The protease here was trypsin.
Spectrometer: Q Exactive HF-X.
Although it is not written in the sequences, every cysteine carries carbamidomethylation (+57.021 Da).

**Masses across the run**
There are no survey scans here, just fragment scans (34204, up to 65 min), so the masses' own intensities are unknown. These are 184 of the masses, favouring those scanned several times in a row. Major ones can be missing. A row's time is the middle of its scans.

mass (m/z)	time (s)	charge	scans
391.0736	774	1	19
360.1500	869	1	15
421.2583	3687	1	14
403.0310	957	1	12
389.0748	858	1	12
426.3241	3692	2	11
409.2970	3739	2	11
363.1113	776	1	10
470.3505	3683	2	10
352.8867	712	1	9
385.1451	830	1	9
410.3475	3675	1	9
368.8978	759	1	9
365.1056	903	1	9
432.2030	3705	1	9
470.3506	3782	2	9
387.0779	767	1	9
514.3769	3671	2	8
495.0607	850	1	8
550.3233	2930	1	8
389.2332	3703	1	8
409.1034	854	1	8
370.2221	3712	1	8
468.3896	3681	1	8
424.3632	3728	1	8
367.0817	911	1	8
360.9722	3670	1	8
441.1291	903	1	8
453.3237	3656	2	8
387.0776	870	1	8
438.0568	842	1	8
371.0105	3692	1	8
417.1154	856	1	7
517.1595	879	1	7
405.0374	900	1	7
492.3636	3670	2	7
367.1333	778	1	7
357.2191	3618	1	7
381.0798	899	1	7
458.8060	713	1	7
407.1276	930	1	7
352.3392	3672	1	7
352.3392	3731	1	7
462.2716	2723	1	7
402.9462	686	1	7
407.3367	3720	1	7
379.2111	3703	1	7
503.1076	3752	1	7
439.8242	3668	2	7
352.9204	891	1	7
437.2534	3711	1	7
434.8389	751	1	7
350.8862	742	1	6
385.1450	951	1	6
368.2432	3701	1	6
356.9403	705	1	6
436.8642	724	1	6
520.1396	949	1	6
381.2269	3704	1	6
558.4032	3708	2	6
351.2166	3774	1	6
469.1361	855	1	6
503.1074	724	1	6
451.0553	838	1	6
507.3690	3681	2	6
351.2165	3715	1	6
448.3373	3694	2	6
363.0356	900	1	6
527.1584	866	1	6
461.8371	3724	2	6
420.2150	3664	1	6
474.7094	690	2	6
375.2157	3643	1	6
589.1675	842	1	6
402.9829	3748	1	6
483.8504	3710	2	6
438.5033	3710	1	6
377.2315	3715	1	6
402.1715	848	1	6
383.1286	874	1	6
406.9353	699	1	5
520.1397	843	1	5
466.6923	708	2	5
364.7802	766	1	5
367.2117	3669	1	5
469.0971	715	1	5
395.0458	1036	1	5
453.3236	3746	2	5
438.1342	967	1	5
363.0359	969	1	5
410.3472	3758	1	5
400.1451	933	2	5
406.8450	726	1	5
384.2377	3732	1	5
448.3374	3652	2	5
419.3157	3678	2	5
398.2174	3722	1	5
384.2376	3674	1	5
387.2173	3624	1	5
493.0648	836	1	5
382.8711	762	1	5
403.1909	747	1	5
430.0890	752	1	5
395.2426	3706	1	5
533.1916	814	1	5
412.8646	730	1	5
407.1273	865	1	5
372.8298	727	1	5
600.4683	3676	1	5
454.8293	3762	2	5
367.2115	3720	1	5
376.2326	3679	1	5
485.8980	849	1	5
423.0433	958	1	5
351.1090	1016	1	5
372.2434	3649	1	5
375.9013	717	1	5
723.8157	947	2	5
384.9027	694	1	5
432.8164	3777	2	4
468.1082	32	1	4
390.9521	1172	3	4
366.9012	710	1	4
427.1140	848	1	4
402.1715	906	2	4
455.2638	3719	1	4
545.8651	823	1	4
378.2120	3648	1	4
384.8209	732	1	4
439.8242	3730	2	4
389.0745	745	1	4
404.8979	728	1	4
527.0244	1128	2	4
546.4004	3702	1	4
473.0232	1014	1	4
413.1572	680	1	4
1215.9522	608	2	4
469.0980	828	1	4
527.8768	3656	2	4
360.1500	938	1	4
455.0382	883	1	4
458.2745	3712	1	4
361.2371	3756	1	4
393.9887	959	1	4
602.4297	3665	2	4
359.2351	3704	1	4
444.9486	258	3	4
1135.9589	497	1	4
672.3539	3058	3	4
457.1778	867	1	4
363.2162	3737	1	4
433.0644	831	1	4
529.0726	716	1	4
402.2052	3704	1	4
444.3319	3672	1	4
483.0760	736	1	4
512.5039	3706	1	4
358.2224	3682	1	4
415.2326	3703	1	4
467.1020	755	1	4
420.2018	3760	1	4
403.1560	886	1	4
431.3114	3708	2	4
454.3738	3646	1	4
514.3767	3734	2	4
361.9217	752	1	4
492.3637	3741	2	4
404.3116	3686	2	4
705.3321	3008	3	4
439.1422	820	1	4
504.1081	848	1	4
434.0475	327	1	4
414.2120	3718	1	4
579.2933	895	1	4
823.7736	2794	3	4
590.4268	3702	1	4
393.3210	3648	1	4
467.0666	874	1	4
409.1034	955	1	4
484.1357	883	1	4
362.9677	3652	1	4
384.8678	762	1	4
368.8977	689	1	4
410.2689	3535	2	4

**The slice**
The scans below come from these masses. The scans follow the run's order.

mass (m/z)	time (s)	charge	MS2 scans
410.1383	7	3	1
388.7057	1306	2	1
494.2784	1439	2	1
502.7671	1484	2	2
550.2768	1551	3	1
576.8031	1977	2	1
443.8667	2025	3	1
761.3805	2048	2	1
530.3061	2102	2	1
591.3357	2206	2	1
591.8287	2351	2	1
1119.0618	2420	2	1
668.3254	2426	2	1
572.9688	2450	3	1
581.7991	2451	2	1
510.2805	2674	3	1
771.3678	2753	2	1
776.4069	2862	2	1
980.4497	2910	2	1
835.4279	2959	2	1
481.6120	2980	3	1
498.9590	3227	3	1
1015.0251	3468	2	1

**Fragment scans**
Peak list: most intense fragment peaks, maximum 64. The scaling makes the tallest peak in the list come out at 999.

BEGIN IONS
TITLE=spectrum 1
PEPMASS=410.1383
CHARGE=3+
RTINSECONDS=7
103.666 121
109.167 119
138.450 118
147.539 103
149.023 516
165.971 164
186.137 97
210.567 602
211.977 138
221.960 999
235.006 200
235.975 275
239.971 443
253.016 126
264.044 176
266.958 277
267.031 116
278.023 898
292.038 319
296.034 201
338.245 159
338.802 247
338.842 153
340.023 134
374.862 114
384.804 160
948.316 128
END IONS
Assignments: none
Matches: not identified

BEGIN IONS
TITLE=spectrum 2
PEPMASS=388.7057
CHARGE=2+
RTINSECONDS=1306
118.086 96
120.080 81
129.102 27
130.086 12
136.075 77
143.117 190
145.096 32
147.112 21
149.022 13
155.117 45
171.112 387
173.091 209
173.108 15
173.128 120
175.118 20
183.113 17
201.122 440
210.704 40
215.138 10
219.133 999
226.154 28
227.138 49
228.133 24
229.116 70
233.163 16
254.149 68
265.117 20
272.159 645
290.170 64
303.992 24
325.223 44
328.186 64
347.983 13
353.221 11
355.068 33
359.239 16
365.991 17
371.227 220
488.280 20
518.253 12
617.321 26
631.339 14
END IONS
Assignments: none
Matches: no confident match

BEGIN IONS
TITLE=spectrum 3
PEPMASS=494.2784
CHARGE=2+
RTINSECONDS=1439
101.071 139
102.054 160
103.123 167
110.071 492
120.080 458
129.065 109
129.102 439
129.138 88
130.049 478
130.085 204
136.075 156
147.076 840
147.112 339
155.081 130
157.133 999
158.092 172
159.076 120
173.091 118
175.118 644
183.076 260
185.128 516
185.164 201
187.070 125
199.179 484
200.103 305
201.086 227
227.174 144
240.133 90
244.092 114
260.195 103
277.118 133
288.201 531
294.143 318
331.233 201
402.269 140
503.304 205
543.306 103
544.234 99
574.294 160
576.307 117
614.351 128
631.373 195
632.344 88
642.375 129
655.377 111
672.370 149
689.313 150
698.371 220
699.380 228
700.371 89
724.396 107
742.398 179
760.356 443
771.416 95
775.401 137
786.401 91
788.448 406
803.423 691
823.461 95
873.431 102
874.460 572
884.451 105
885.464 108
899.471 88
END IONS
Assignments:
147.112	y1
260.195	y2
331.233	y3
402.269	y4
631.373	y6
803.423	y8
874.460	y9
185.128	b2
129.102	y1-H2O
130.085	y1-NH3
614.351	y6-NH3
786.401	y8-NH3
157.133	a2
244.092	internal AGD
101.071	immonium Q
Matches:
1. LAGDQTAALK	firm

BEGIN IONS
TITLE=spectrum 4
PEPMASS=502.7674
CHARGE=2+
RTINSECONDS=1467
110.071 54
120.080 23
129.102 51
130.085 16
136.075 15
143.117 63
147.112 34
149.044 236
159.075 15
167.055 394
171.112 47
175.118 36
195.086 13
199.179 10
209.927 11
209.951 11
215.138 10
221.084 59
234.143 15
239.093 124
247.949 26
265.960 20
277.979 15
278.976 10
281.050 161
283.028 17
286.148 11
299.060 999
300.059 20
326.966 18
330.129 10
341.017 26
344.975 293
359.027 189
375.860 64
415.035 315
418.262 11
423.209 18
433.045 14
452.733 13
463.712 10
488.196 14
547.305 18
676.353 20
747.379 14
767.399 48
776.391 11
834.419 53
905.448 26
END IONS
Assignments:
147.112	y1
234.143	y2
418.262	y4
547.305	y5
676.353	y6
747.379	y7
834.419	y8
905.448	y9
171.112	b2
129.102	y1-H2O
130.085	y1-NH3
143.117	a2
Matches:
1. VASAEEALSK	good

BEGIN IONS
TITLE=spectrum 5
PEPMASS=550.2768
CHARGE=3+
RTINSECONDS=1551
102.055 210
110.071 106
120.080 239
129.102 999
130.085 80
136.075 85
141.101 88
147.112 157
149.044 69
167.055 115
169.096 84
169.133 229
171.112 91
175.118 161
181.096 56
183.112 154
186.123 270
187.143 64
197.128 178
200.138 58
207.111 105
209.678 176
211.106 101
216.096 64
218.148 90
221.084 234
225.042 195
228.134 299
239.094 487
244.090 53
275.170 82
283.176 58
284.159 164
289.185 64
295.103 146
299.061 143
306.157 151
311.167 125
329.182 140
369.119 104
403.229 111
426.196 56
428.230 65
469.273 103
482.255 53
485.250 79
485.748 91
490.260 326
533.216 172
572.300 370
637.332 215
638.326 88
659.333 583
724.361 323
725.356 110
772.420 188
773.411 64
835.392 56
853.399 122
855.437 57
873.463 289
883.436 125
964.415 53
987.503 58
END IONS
Assignments:
147.112	y1
218.148	y2
289.185	y3
403.229	y4
490.260	y5
637.332	y6
724.361	y7
853.399	y8
186.123	b2
283.176	b3
469.273	b5
129.102	y1-H2O
130.085	y1-NH3
200.138	y2-H2O
835.392	y8-H2O
169.096	b2-NH3
183.112	b4-NH3(2+)
284.159	internal PVS
102.055	immonium E
120.080	immonium F
Matches:
1. GKPVSPTEESFSNAAK	firm

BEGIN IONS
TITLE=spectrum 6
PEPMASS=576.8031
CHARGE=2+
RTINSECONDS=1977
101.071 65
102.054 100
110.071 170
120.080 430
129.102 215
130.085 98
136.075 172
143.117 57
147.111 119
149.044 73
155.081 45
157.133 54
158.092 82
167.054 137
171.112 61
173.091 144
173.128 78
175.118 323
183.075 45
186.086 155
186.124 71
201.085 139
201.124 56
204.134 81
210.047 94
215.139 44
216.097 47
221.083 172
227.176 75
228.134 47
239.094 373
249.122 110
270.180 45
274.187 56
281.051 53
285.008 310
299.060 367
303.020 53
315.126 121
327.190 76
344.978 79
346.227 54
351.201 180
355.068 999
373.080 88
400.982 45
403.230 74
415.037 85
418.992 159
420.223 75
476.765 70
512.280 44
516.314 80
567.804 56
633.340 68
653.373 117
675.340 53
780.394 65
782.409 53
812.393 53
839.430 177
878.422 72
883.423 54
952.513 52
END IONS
Assignments:
175.118	y1
403.230	y3
516.314	y4
653.373	y5
327.190	y5(2+)
782.409	y6
839.430	y7
420.223	y7(2+)
952.513	y8
476.765	y8(2+)
512.280	y9(2+)
201.085	b2
158.092	y1-NH3
183.075	b2-H2O
102.054	a1
173.091	a2
567.804	parent-H2O(2+)
110.071	immonium H
Matches:
1. EALGEHILDR	firm

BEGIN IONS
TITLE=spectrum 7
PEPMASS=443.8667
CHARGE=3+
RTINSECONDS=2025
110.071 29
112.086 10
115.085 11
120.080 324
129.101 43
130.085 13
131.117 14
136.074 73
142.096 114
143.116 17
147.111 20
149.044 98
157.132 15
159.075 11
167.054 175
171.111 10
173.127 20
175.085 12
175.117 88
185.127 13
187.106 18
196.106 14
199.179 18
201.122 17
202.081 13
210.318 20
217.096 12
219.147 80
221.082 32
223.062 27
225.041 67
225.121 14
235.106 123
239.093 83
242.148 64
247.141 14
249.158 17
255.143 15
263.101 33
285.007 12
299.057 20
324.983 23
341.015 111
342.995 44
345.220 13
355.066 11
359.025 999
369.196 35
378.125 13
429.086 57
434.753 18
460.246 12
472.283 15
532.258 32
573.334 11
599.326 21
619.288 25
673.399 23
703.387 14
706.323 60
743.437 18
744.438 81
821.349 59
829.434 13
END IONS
Assignments:
175.117	y1
369.196	y3
532.258	y4
619.288	y5
706.323	y6
821.349	y7
247.141	b2
219.147	a2
378.125	internal DFD
110.071	immonium H
112.086	immonium R-NH3
120.080	immonium F
136.074	immonium Y
Matches:
1. FVDFDSSYGHR	good

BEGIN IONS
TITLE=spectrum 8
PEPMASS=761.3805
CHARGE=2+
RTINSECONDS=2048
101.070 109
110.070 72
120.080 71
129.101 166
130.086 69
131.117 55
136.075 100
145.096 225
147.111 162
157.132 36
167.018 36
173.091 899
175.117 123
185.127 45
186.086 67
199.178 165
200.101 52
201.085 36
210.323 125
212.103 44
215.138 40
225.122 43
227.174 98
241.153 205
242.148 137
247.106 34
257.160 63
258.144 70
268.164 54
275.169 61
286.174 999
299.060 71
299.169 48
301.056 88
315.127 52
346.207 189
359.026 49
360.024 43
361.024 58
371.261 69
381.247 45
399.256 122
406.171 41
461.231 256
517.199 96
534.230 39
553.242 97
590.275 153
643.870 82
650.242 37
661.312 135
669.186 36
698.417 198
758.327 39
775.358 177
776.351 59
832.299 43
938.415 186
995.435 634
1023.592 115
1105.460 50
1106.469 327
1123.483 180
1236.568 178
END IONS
Assignments:
147.111	y1
275.169	y2
346.207	y3
461.231	y4
590.275	y5
661.312	y6
775.358	y7
938.415	y8
995.435	y9
1123.483	y10
1236.568	y11
173.091	b2
286.174	b3
399.256	b4
129.101	y1-H2O
130.086	y1-NH3
257.160	y2-H2O
258.144	y2-NH3
758.327	y7-NH3
1106.469	y10-NH3
553.242	y10-H2O(2+)
268.164	b3-H2O
381.247	b4-H2O
145.096	a2
371.261	a4
157.132	internal AL-CO
185.127	internal AL
186.086	internal QG
199.178	internal LL-CO
200.101	internal AQ
201.085	internal AE
227.174	internal LL
242.148	internal LQ
299.169	internal LQG
315.127	internal NAE
406.171	internal GYNA
101.070	immonium Q
136.075	immonium Y
Matches:
1. TALLQGYNAEDAQK	tentative
2. TALLQGYNEADAQK	tentative
The fragments do not clearly separate these candidates.

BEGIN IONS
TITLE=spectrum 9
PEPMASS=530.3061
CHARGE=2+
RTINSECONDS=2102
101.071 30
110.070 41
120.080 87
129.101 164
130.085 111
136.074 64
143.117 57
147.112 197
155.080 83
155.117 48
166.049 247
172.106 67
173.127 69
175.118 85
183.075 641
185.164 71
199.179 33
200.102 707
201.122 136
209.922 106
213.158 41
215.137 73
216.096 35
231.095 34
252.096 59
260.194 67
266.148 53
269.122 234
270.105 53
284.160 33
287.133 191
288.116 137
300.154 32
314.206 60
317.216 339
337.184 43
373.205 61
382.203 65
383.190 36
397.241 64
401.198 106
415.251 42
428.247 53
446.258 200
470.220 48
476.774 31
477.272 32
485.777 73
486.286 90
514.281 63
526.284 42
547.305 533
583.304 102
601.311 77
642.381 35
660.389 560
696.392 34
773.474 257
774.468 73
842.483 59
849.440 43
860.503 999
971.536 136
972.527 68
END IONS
Assignments:
147.112	y1
260.194	y2
317.216	y3
446.258	y4
547.305	y5
660.389	y6
773.474	y7
860.503	y8
200.102	b2
287.133	b3
129.101	y1-H2O
130.085	y1-NH3
428.247	y4-H2O
642.381	y6-H2O
971.536	y9-NH3
485.777	y9-H2O(2+)
183.075	b2-NH3
269.122	b3-H2O
270.105	b3-NH3
382.203	b4-H2O
383.190	b4-NH3
172.106	a2
173.127	internal SI-CO
201.122	internal SI
215.137	internal IT
216.096	internal QS
231.095	internal TE
288.116	internal TEG
300.154	internal EGL
314.206	internal SII
401.198	internal ITEG
415.251	internal SIIT
101.071	immonium Q
Matches:
1. AQSIITEGLK	firm

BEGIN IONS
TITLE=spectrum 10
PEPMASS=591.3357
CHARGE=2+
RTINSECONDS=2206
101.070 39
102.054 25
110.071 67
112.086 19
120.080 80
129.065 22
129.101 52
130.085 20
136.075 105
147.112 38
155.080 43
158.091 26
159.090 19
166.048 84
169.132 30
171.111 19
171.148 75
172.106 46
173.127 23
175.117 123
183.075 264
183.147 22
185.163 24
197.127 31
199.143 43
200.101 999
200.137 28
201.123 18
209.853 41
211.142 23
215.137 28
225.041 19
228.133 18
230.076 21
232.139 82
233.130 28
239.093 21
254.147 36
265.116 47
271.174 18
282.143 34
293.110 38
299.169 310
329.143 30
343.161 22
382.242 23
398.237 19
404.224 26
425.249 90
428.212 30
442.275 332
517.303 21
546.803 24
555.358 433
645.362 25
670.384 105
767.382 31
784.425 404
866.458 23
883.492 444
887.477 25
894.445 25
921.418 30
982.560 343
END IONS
Assignments:
175.117	y1
232.139	y2
442.275	y4
555.358	y5
670.384	y6
784.425	y7
883.492	y8
982.560	y9
200.101	b2
299.169	b3
398.237	b4
158.091	y1-NH3
425.249	y4-NH3
866.458	y8-NH3
546.803	y10-H2O(2+)
183.075	b2-NH3
282.143	b3-NH3
172.106	a2
271.174	a3
171.111	internal IG
171.148	internal VV-CO
183.147	internal LP-CO
199.143	internal VV
200.137	internal QV-CO
211.142	internal LP
228.133	internal QV
230.076	internal ND
329.143	internal VND
343.161	internal NDL
428.212	internal VVND
101.070	immonium Q
112.086	immonium R-NH3
Matches:
1. AQVVNDLPIGR	firm

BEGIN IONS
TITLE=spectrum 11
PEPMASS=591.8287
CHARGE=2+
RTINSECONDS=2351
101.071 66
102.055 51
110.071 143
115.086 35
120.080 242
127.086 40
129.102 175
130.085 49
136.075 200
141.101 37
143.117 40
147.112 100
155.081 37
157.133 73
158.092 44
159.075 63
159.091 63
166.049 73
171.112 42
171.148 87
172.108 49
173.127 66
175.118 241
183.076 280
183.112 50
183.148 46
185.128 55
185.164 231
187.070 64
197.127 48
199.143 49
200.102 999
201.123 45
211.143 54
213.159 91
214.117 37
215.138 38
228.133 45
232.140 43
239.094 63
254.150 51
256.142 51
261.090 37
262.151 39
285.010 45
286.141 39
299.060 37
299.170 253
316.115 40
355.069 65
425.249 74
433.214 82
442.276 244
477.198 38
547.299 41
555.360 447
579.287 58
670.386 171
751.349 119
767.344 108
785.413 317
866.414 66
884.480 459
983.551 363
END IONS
Compared with scan 10, the neutral mass is about 0.99 Da heavier. Recurring here: that scan's b2, b3, y1, y2, y4, y5 and y6. Moved by the same mass: scan 10's y7 to 785.413, y8 to 884.480, y9 to 983.551.
Assignments:
175.118	y1
232.140	y2
442.276	y4
555.360	y5
670.386	y6
785.413	y7
884.480	y8
983.551	y9
200.102	b2
299.170	b3
158.092	y1-NH3
425.249	y4-NH3
547.299	y10-H2O(2+)
183.076	b2-NH3
172.108	a2
143.117	internal IG-CO
171.112	internal IG
171.148	internal VV-CO
183.148	internal LP-CO
199.143	internal VV
211.143	internal LP
228.133	internal QV
101.071	immonium Q
Matches:
1. AQVVN[+0.9840]DLPIGR	firm

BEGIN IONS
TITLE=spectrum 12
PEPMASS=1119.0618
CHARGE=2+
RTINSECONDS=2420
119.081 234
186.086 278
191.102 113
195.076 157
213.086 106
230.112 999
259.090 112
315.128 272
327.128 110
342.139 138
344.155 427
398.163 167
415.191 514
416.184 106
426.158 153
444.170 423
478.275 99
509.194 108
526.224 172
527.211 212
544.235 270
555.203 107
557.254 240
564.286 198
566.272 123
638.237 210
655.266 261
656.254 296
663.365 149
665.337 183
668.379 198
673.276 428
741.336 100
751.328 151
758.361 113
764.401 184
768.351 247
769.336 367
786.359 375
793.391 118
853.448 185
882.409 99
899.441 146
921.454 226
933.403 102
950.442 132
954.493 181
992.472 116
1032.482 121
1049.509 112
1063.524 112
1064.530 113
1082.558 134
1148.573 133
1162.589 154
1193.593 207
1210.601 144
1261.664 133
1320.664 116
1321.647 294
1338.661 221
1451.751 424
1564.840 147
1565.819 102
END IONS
Assignments:
191.102	y2
853.448	y10
954.493	y11
1082.558	y12
1210.601	y13
1338.661	y14
1451.751	y15
1564.840	y16
230.112	b2
344.155	b3
415.191	b4
544.235	b5
673.276	b6
786.359	b7
899.441	b8
1064.530	y12-H2O
1193.593	y13-NH3
1320.664	y14-H2O
1321.647	y14-NH3
213.086	b2-NH3
327.128	b3-NH3
398.163	b4-NH3
526.224	b5-H2O
527.211	b5-NH3
655.266	b6-H2O
656.254	b6-NH3
768.351	b7-H2O
769.336	b7-NH3
882.409	b8-NH3
758.361	a7
186.086	internal NA
259.090	internal EE
315.128	internal NAE
444.170	internal NAEE
Matches:
1. TQNAEEIIQQQTGGAHAAVVTA	firm

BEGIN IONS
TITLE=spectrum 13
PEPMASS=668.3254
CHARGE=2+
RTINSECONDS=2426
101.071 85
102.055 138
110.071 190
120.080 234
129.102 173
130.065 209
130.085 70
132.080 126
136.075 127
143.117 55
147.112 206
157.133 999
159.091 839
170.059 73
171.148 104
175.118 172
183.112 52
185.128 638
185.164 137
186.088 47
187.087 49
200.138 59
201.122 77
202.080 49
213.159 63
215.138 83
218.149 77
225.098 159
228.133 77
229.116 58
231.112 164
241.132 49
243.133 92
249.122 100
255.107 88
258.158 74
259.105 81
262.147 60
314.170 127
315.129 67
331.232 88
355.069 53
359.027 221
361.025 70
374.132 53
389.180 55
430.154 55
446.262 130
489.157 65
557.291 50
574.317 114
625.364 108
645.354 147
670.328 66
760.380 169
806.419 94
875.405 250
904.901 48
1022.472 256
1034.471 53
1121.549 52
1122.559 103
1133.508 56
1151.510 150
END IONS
Assignments:
147.112	y1
218.149	y2
331.232	y3
446.262	y4
574.317	y5
645.354	y6
760.380	y7
875.405	y8
1022.472	y9
1151.510	y10
185.128	b2
314.170	b3
129.102	y1-H2O
130.085	y1-NH3
200.138	y2-H2O
201.122	y2-NH3
557.291	y5-NH3
1133.508	y10-H2O
157.133	a2
215.138	internal LE-CO
229.116	internal DL
243.133	internal LE
315.129	internal DAQ
430.154	internal DDAQ
101.071	immonium Q
102.055	immonium E
120.080	immonium F
Matches:
1. ALEFDDAQDLAK	firm

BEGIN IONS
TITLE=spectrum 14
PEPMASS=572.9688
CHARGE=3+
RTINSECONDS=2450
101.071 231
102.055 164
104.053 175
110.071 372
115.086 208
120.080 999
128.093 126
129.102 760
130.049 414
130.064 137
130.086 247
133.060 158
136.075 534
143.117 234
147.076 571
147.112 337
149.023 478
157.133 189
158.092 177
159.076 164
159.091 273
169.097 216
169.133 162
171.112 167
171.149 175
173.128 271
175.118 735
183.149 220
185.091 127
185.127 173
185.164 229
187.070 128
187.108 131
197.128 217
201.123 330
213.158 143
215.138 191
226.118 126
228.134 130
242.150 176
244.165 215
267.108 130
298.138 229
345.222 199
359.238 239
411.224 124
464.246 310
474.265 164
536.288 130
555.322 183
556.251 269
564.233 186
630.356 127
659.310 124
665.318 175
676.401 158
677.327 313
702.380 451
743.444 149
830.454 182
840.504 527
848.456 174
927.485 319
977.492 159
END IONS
Assignments:
175.118	y1
359.238	y3
474.265	y4
702.380	y6
927.485	y8
464.246	y8(2+)
267.108	b2
564.233	b5
677.327	b6
158.092	y1-NH3
555.322	y5-H2O
659.310	b6-H2O
102.055	a1
298.138	internal PAE
411.224	internal PAEI
101.071	immonium Q
110.071	immonium H
Matches:
1. EHPAEILPQEVDALR	firm

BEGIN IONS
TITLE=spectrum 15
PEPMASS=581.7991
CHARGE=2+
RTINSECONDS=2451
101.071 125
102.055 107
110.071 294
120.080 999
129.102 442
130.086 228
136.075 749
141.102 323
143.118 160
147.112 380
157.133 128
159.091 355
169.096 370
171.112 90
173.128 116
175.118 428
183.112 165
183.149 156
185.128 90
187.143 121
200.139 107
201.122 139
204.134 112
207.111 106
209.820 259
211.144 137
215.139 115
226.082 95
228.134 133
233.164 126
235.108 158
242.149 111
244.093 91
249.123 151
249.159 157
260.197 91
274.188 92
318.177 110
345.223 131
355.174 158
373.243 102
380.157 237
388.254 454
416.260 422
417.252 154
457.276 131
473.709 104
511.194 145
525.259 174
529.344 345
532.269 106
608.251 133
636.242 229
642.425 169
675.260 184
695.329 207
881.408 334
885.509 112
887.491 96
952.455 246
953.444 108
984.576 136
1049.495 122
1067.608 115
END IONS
Assignments:
147.112	y1
204.134	y2
318.177	y3
417.252	y4
532.269	y5
695.329	y6
881.408	y7
952.455	y8
1049.495	y9
525.259	y9(2+)
211.144	b2
129.102	y1-H2O
130.086	y1-NH3
183.149	a2
355.174	internal PAW
136.075	immonium Y
159.091	immonium W
Matches:
1. IPAWYDVNGK	firm

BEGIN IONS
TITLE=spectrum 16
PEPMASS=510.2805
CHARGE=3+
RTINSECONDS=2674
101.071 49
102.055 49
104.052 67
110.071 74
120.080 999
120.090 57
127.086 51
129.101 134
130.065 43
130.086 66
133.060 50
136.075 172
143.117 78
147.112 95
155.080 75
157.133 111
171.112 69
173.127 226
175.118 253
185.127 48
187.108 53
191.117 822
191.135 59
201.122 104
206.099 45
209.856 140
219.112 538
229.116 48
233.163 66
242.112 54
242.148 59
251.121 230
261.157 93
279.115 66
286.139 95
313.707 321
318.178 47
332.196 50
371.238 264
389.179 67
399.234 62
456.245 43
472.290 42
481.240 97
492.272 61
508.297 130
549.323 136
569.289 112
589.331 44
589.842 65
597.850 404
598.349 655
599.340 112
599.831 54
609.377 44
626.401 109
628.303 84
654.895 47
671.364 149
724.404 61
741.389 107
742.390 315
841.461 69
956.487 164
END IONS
Assignments:
175.118	y1
371.238	y3
508.297	y4
671.364	y5
742.390	y6
841.461	y7
956.487	y8
219.112	b2
332.196	b3
191.117	a2
143.117	internal GL-CO
157.133	internal LA-CO
171.112	internal GL
185.127	internal LA
201.122	internal LD-CO
229.116	internal LD
233.163	internal FL-CO
242.148	internal LAG
261.157	internal FL
286.139	internal GLD
110.071	immonium H
120.080	immonium F
136.075	immonium Y
Matches:
1. AFLAGLDVAYHPVR	firm

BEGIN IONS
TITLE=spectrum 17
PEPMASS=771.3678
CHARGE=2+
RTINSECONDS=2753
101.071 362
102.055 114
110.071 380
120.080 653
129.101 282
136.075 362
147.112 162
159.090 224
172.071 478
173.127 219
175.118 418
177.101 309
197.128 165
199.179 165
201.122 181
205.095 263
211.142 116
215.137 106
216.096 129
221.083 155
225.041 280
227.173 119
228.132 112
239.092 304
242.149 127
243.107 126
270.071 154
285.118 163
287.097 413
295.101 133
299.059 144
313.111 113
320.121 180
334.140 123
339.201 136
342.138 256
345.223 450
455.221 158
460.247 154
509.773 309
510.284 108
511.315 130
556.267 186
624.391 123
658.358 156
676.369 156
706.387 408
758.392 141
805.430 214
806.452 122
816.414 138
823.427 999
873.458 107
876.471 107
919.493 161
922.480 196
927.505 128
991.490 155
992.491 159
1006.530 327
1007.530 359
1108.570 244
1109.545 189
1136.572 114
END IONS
Assignments:
285.118	y2
342.138	y3
455.221	y4
556.267	y5
823.427	y8
172.071	b2
287.097	b3
270.071	b3-NH3
320.121	internal GDF
334.140	internal FGE
102.055	immonium E
110.071	immonium H
120.080	immonium F
Matches:
1. NGDFGEVPGITLGHE	firm

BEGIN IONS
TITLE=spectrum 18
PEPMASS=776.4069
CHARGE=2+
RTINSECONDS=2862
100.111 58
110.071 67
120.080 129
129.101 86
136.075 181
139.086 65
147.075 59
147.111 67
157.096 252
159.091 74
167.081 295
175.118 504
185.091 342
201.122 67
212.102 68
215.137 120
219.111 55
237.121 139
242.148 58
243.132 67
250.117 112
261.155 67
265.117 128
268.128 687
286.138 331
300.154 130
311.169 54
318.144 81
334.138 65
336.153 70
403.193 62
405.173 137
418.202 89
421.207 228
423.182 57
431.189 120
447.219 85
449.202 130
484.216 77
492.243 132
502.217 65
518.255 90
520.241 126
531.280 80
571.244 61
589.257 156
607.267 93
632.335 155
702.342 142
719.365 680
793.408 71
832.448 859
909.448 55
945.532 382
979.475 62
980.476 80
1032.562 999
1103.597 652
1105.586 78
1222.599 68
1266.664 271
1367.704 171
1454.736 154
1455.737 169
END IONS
Assignments:
175.118	y1
418.202	y3
531.280	y4
632.335	y5
719.365	y6
832.448	y7
945.532	y8
1032.562	y9
1103.597	y10
1266.664	y11
1367.704	y12
1454.736	y13
185.091	b2
286.138	b3
449.202	b4
520.241	b5
607.267	b6
167.081	b2-H2O
268.128	b3-H2O
431.189	b4-H2O
589.257	b6-H2O
702.342	b7-H2O
157.096	a2
421.207	a4
492.243	a5
201.122	internal SI
215.137	internal TI
237.121	internal TY-CO
242.148	internal IQ
265.117	internal TY
318.144	internal TYA-H2O
336.153	internal TYA
423.182	internal STYA
136.075	immonium Y
1455.737	y13 iso1
Matches:
1. PSTYASIISTIQDR	firm

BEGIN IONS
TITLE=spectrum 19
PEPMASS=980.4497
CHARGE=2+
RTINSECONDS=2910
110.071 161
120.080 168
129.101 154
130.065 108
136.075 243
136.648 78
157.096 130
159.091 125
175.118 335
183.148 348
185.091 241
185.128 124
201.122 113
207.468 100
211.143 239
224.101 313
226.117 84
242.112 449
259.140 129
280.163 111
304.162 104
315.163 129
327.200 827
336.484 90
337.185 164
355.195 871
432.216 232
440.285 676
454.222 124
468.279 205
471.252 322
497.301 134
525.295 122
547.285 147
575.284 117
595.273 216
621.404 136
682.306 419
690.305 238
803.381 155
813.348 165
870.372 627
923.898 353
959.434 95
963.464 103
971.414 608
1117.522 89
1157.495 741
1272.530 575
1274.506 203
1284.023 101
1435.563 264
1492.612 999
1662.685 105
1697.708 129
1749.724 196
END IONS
Assignments:
175.118	y1
304.162	y2
432.216	y3
595.273	y4
682.306	y5
813.348	y6
870.372	y7
971.414	y8
1157.495	y9
1272.530	y10
1435.563	y11
1492.612	y12
1662.685	y14
1749.724	y15
923.898	y16(2+)
211.143	b2
355.195	b4
468.279	b5
525.295	b6
803.381	b8
280.163	b3-H2O
337.185	b4-H2O
183.148	a2
327.200	a4
440.285	a5
497.301	a6
157.096	internal PS-CO
185.091	internal PS
224.101	internal PSG-H2O
242.112	internal PSG
315.163	internal SGIG
136.075	immonium Y
159.091	immonium W
Matches:
1. LPSGIGYDWTGMSYQER	firm

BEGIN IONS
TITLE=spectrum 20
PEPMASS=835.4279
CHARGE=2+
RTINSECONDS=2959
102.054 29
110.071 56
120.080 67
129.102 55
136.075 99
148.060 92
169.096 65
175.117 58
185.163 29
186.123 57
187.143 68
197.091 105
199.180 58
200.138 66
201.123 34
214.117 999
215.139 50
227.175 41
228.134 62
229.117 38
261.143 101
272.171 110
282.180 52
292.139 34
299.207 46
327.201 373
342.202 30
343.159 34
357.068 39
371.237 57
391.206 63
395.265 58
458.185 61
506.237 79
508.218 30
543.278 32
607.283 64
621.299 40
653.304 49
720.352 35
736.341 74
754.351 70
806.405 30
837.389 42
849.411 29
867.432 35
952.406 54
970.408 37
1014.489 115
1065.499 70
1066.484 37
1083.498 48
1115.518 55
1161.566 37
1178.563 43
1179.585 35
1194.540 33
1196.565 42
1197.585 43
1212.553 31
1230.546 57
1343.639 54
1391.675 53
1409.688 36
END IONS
Assignments:
148.060	y1
261.143	y2
1014.489	y9
1230.546	y11
1343.639	y12
214.117	b2
327.201	b3
1409.688	b13
1212.553	y11-H2O
197.091	b2-NH3
1391.675	b13-H2O
186.123	a2
299.207	a3
187.143	internal TI-CO
199.180	internal II-CO
200.138	internal NI-CO
201.123	internal ID-CO
215.139	internal TI
227.175	internal II
228.134	internal NI
229.117	internal ID
292.139	internal PGH
342.202	internal IID
391.206	internal PGHV
653.304	internal PGHVDF
102.054	immonium E
110.071	immonium H
120.080	immonium F
Matches:
1. VNIIDTPGHVDFTIE	firm

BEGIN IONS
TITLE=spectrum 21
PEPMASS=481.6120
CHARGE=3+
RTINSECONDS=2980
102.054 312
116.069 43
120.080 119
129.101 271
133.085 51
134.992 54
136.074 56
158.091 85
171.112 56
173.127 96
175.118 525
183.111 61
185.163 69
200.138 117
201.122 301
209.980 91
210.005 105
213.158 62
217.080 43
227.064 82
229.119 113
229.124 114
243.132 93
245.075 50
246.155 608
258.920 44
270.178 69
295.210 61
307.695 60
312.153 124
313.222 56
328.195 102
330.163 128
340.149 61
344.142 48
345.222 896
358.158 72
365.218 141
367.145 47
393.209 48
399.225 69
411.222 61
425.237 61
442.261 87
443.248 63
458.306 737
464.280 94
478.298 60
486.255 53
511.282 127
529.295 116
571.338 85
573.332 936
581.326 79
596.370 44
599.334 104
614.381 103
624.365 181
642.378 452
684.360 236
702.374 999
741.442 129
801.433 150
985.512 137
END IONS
Assignments:
175.118	y1
246.155	y2
345.222	y3
458.306	y4
573.332	y5
702.374	y6
200.138	b2
313.222	b3
442.261	b4
529.295	b5
642.378	b6
741.442	b7
985.512	b9
599.334	b11(2+)
158.091	y1-NH3
328.195	y3-NH3
684.360	y6-H2O
183.111	b2-NH3
295.210	b3-H2O
425.237	b4-NH3
511.282	b5-H2O
624.365	b6-H2O
614.381	a6
171.112	internal VA
173.127	internal SL-CO
185.163	internal LV-CO
201.122	internal SL
213.158	internal LV
217.080	internal ES
227.064	internal ED-H2O
243.132	internal LE
245.075	internal ED
312.153	internal LES-H2O
330.163	internal LES
340.149	internal EDL-H2O
344.142	internal VED
358.158	internal EDL
443.248	internal LESL
102.054	immonium E
Matches:
1. AKLESLVEDLVAR	firm

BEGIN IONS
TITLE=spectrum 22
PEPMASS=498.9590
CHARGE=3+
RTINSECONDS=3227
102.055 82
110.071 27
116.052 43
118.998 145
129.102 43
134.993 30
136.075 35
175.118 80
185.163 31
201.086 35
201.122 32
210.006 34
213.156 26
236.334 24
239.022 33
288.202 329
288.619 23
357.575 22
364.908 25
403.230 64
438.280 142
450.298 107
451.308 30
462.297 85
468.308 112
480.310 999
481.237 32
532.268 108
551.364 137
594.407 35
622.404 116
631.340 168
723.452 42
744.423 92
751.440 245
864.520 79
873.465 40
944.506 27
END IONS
Assignments:
175.118	y1
288.202	y2
403.230	y3
532.268	y4
631.340	y5
744.423	y6
873.465	y7
944.506	y8
438.280	b4
551.364	b5
622.404	b6
751.440	b7
864.520	b8
594.407	a6
723.452	a7
201.086	internal AE
102.055	immonium E
Matches:
1. RAPLLAELVEDIR	firm

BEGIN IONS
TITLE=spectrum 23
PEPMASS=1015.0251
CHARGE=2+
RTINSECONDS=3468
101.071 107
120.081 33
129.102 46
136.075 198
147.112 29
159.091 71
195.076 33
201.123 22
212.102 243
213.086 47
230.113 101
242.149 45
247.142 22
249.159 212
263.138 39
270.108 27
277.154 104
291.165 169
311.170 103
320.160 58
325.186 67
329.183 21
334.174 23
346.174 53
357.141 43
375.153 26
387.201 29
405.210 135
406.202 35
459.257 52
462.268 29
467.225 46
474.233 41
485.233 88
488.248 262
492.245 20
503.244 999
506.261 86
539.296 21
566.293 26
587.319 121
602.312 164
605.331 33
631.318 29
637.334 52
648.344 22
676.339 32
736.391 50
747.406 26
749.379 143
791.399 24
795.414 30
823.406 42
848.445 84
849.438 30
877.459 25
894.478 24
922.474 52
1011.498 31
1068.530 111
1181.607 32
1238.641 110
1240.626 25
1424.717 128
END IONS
Assignments:
147.112	y1
291.165	y3
503.244	y5
602.312	y6
749.379	y7
1011.498	y9
1068.530	y10
1238.641	y12
1424.717	y13
277.154	b2
405.210	b3
506.261	b4
605.331	b5
791.399	b6
1181.607	b10
129.102	y1-H2O
485.233	y5-H2O
387.201	b3-H2O
488.248	b4-H2O
587.319	b5-H2O
249.159	a2
201.123	internal TV
212.102	internal QT-H2O
213.086	internal PD
230.113	internal QT
242.149	internal IQ
247.142	internal VF
263.138	internal YV
270.108	internal PDG
311.170	internal QTV-H2O
320.160	internal GYV
329.183	internal QTV
334.174	internal LGY
357.141	internal PDGS
467.225	internal GYVF
101.071	immonium Q
120.081	immonium F
136.075	immonium Y
159.091	immonium W
Matches:
1. YIQTVWGLGYVFVPDGSK	firm

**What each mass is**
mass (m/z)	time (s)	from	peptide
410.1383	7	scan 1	no label
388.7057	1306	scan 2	no label
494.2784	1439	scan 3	LAGDQTAALK
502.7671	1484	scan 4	VASAEEALSK
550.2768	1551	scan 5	GKPVSPTEESFSNAAK
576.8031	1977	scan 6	EALGEHILDR
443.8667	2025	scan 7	FVDFDSSYGHR
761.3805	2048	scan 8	TALLQGYNAEDAQK (uncertain)
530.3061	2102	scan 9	AQSIITEGLK
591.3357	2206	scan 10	AQVVNDLPIGR
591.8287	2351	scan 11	AQVVN[+0.9840]DLPIGR
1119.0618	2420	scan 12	TQNAEEIIQQQTGGAHAAVVTA
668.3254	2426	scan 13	ALEFDDAQDLAK
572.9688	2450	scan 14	EHPAEILPQEVDALR
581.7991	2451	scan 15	IPAWYDVNGK
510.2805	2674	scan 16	AFLAGLDVAYHPVR
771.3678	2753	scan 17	NGDFGEVPGITLGHE
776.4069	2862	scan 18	PSTYASIISTIQDR
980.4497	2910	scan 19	LPSGIGYDWTGMSYQER
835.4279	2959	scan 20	VNIIDTPGHVDFTIE
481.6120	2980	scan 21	AKLESLVEDLVAR
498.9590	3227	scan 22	RAPLLAELVEDIR
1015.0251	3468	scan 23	YIQTVWGLGYVFVPDGSK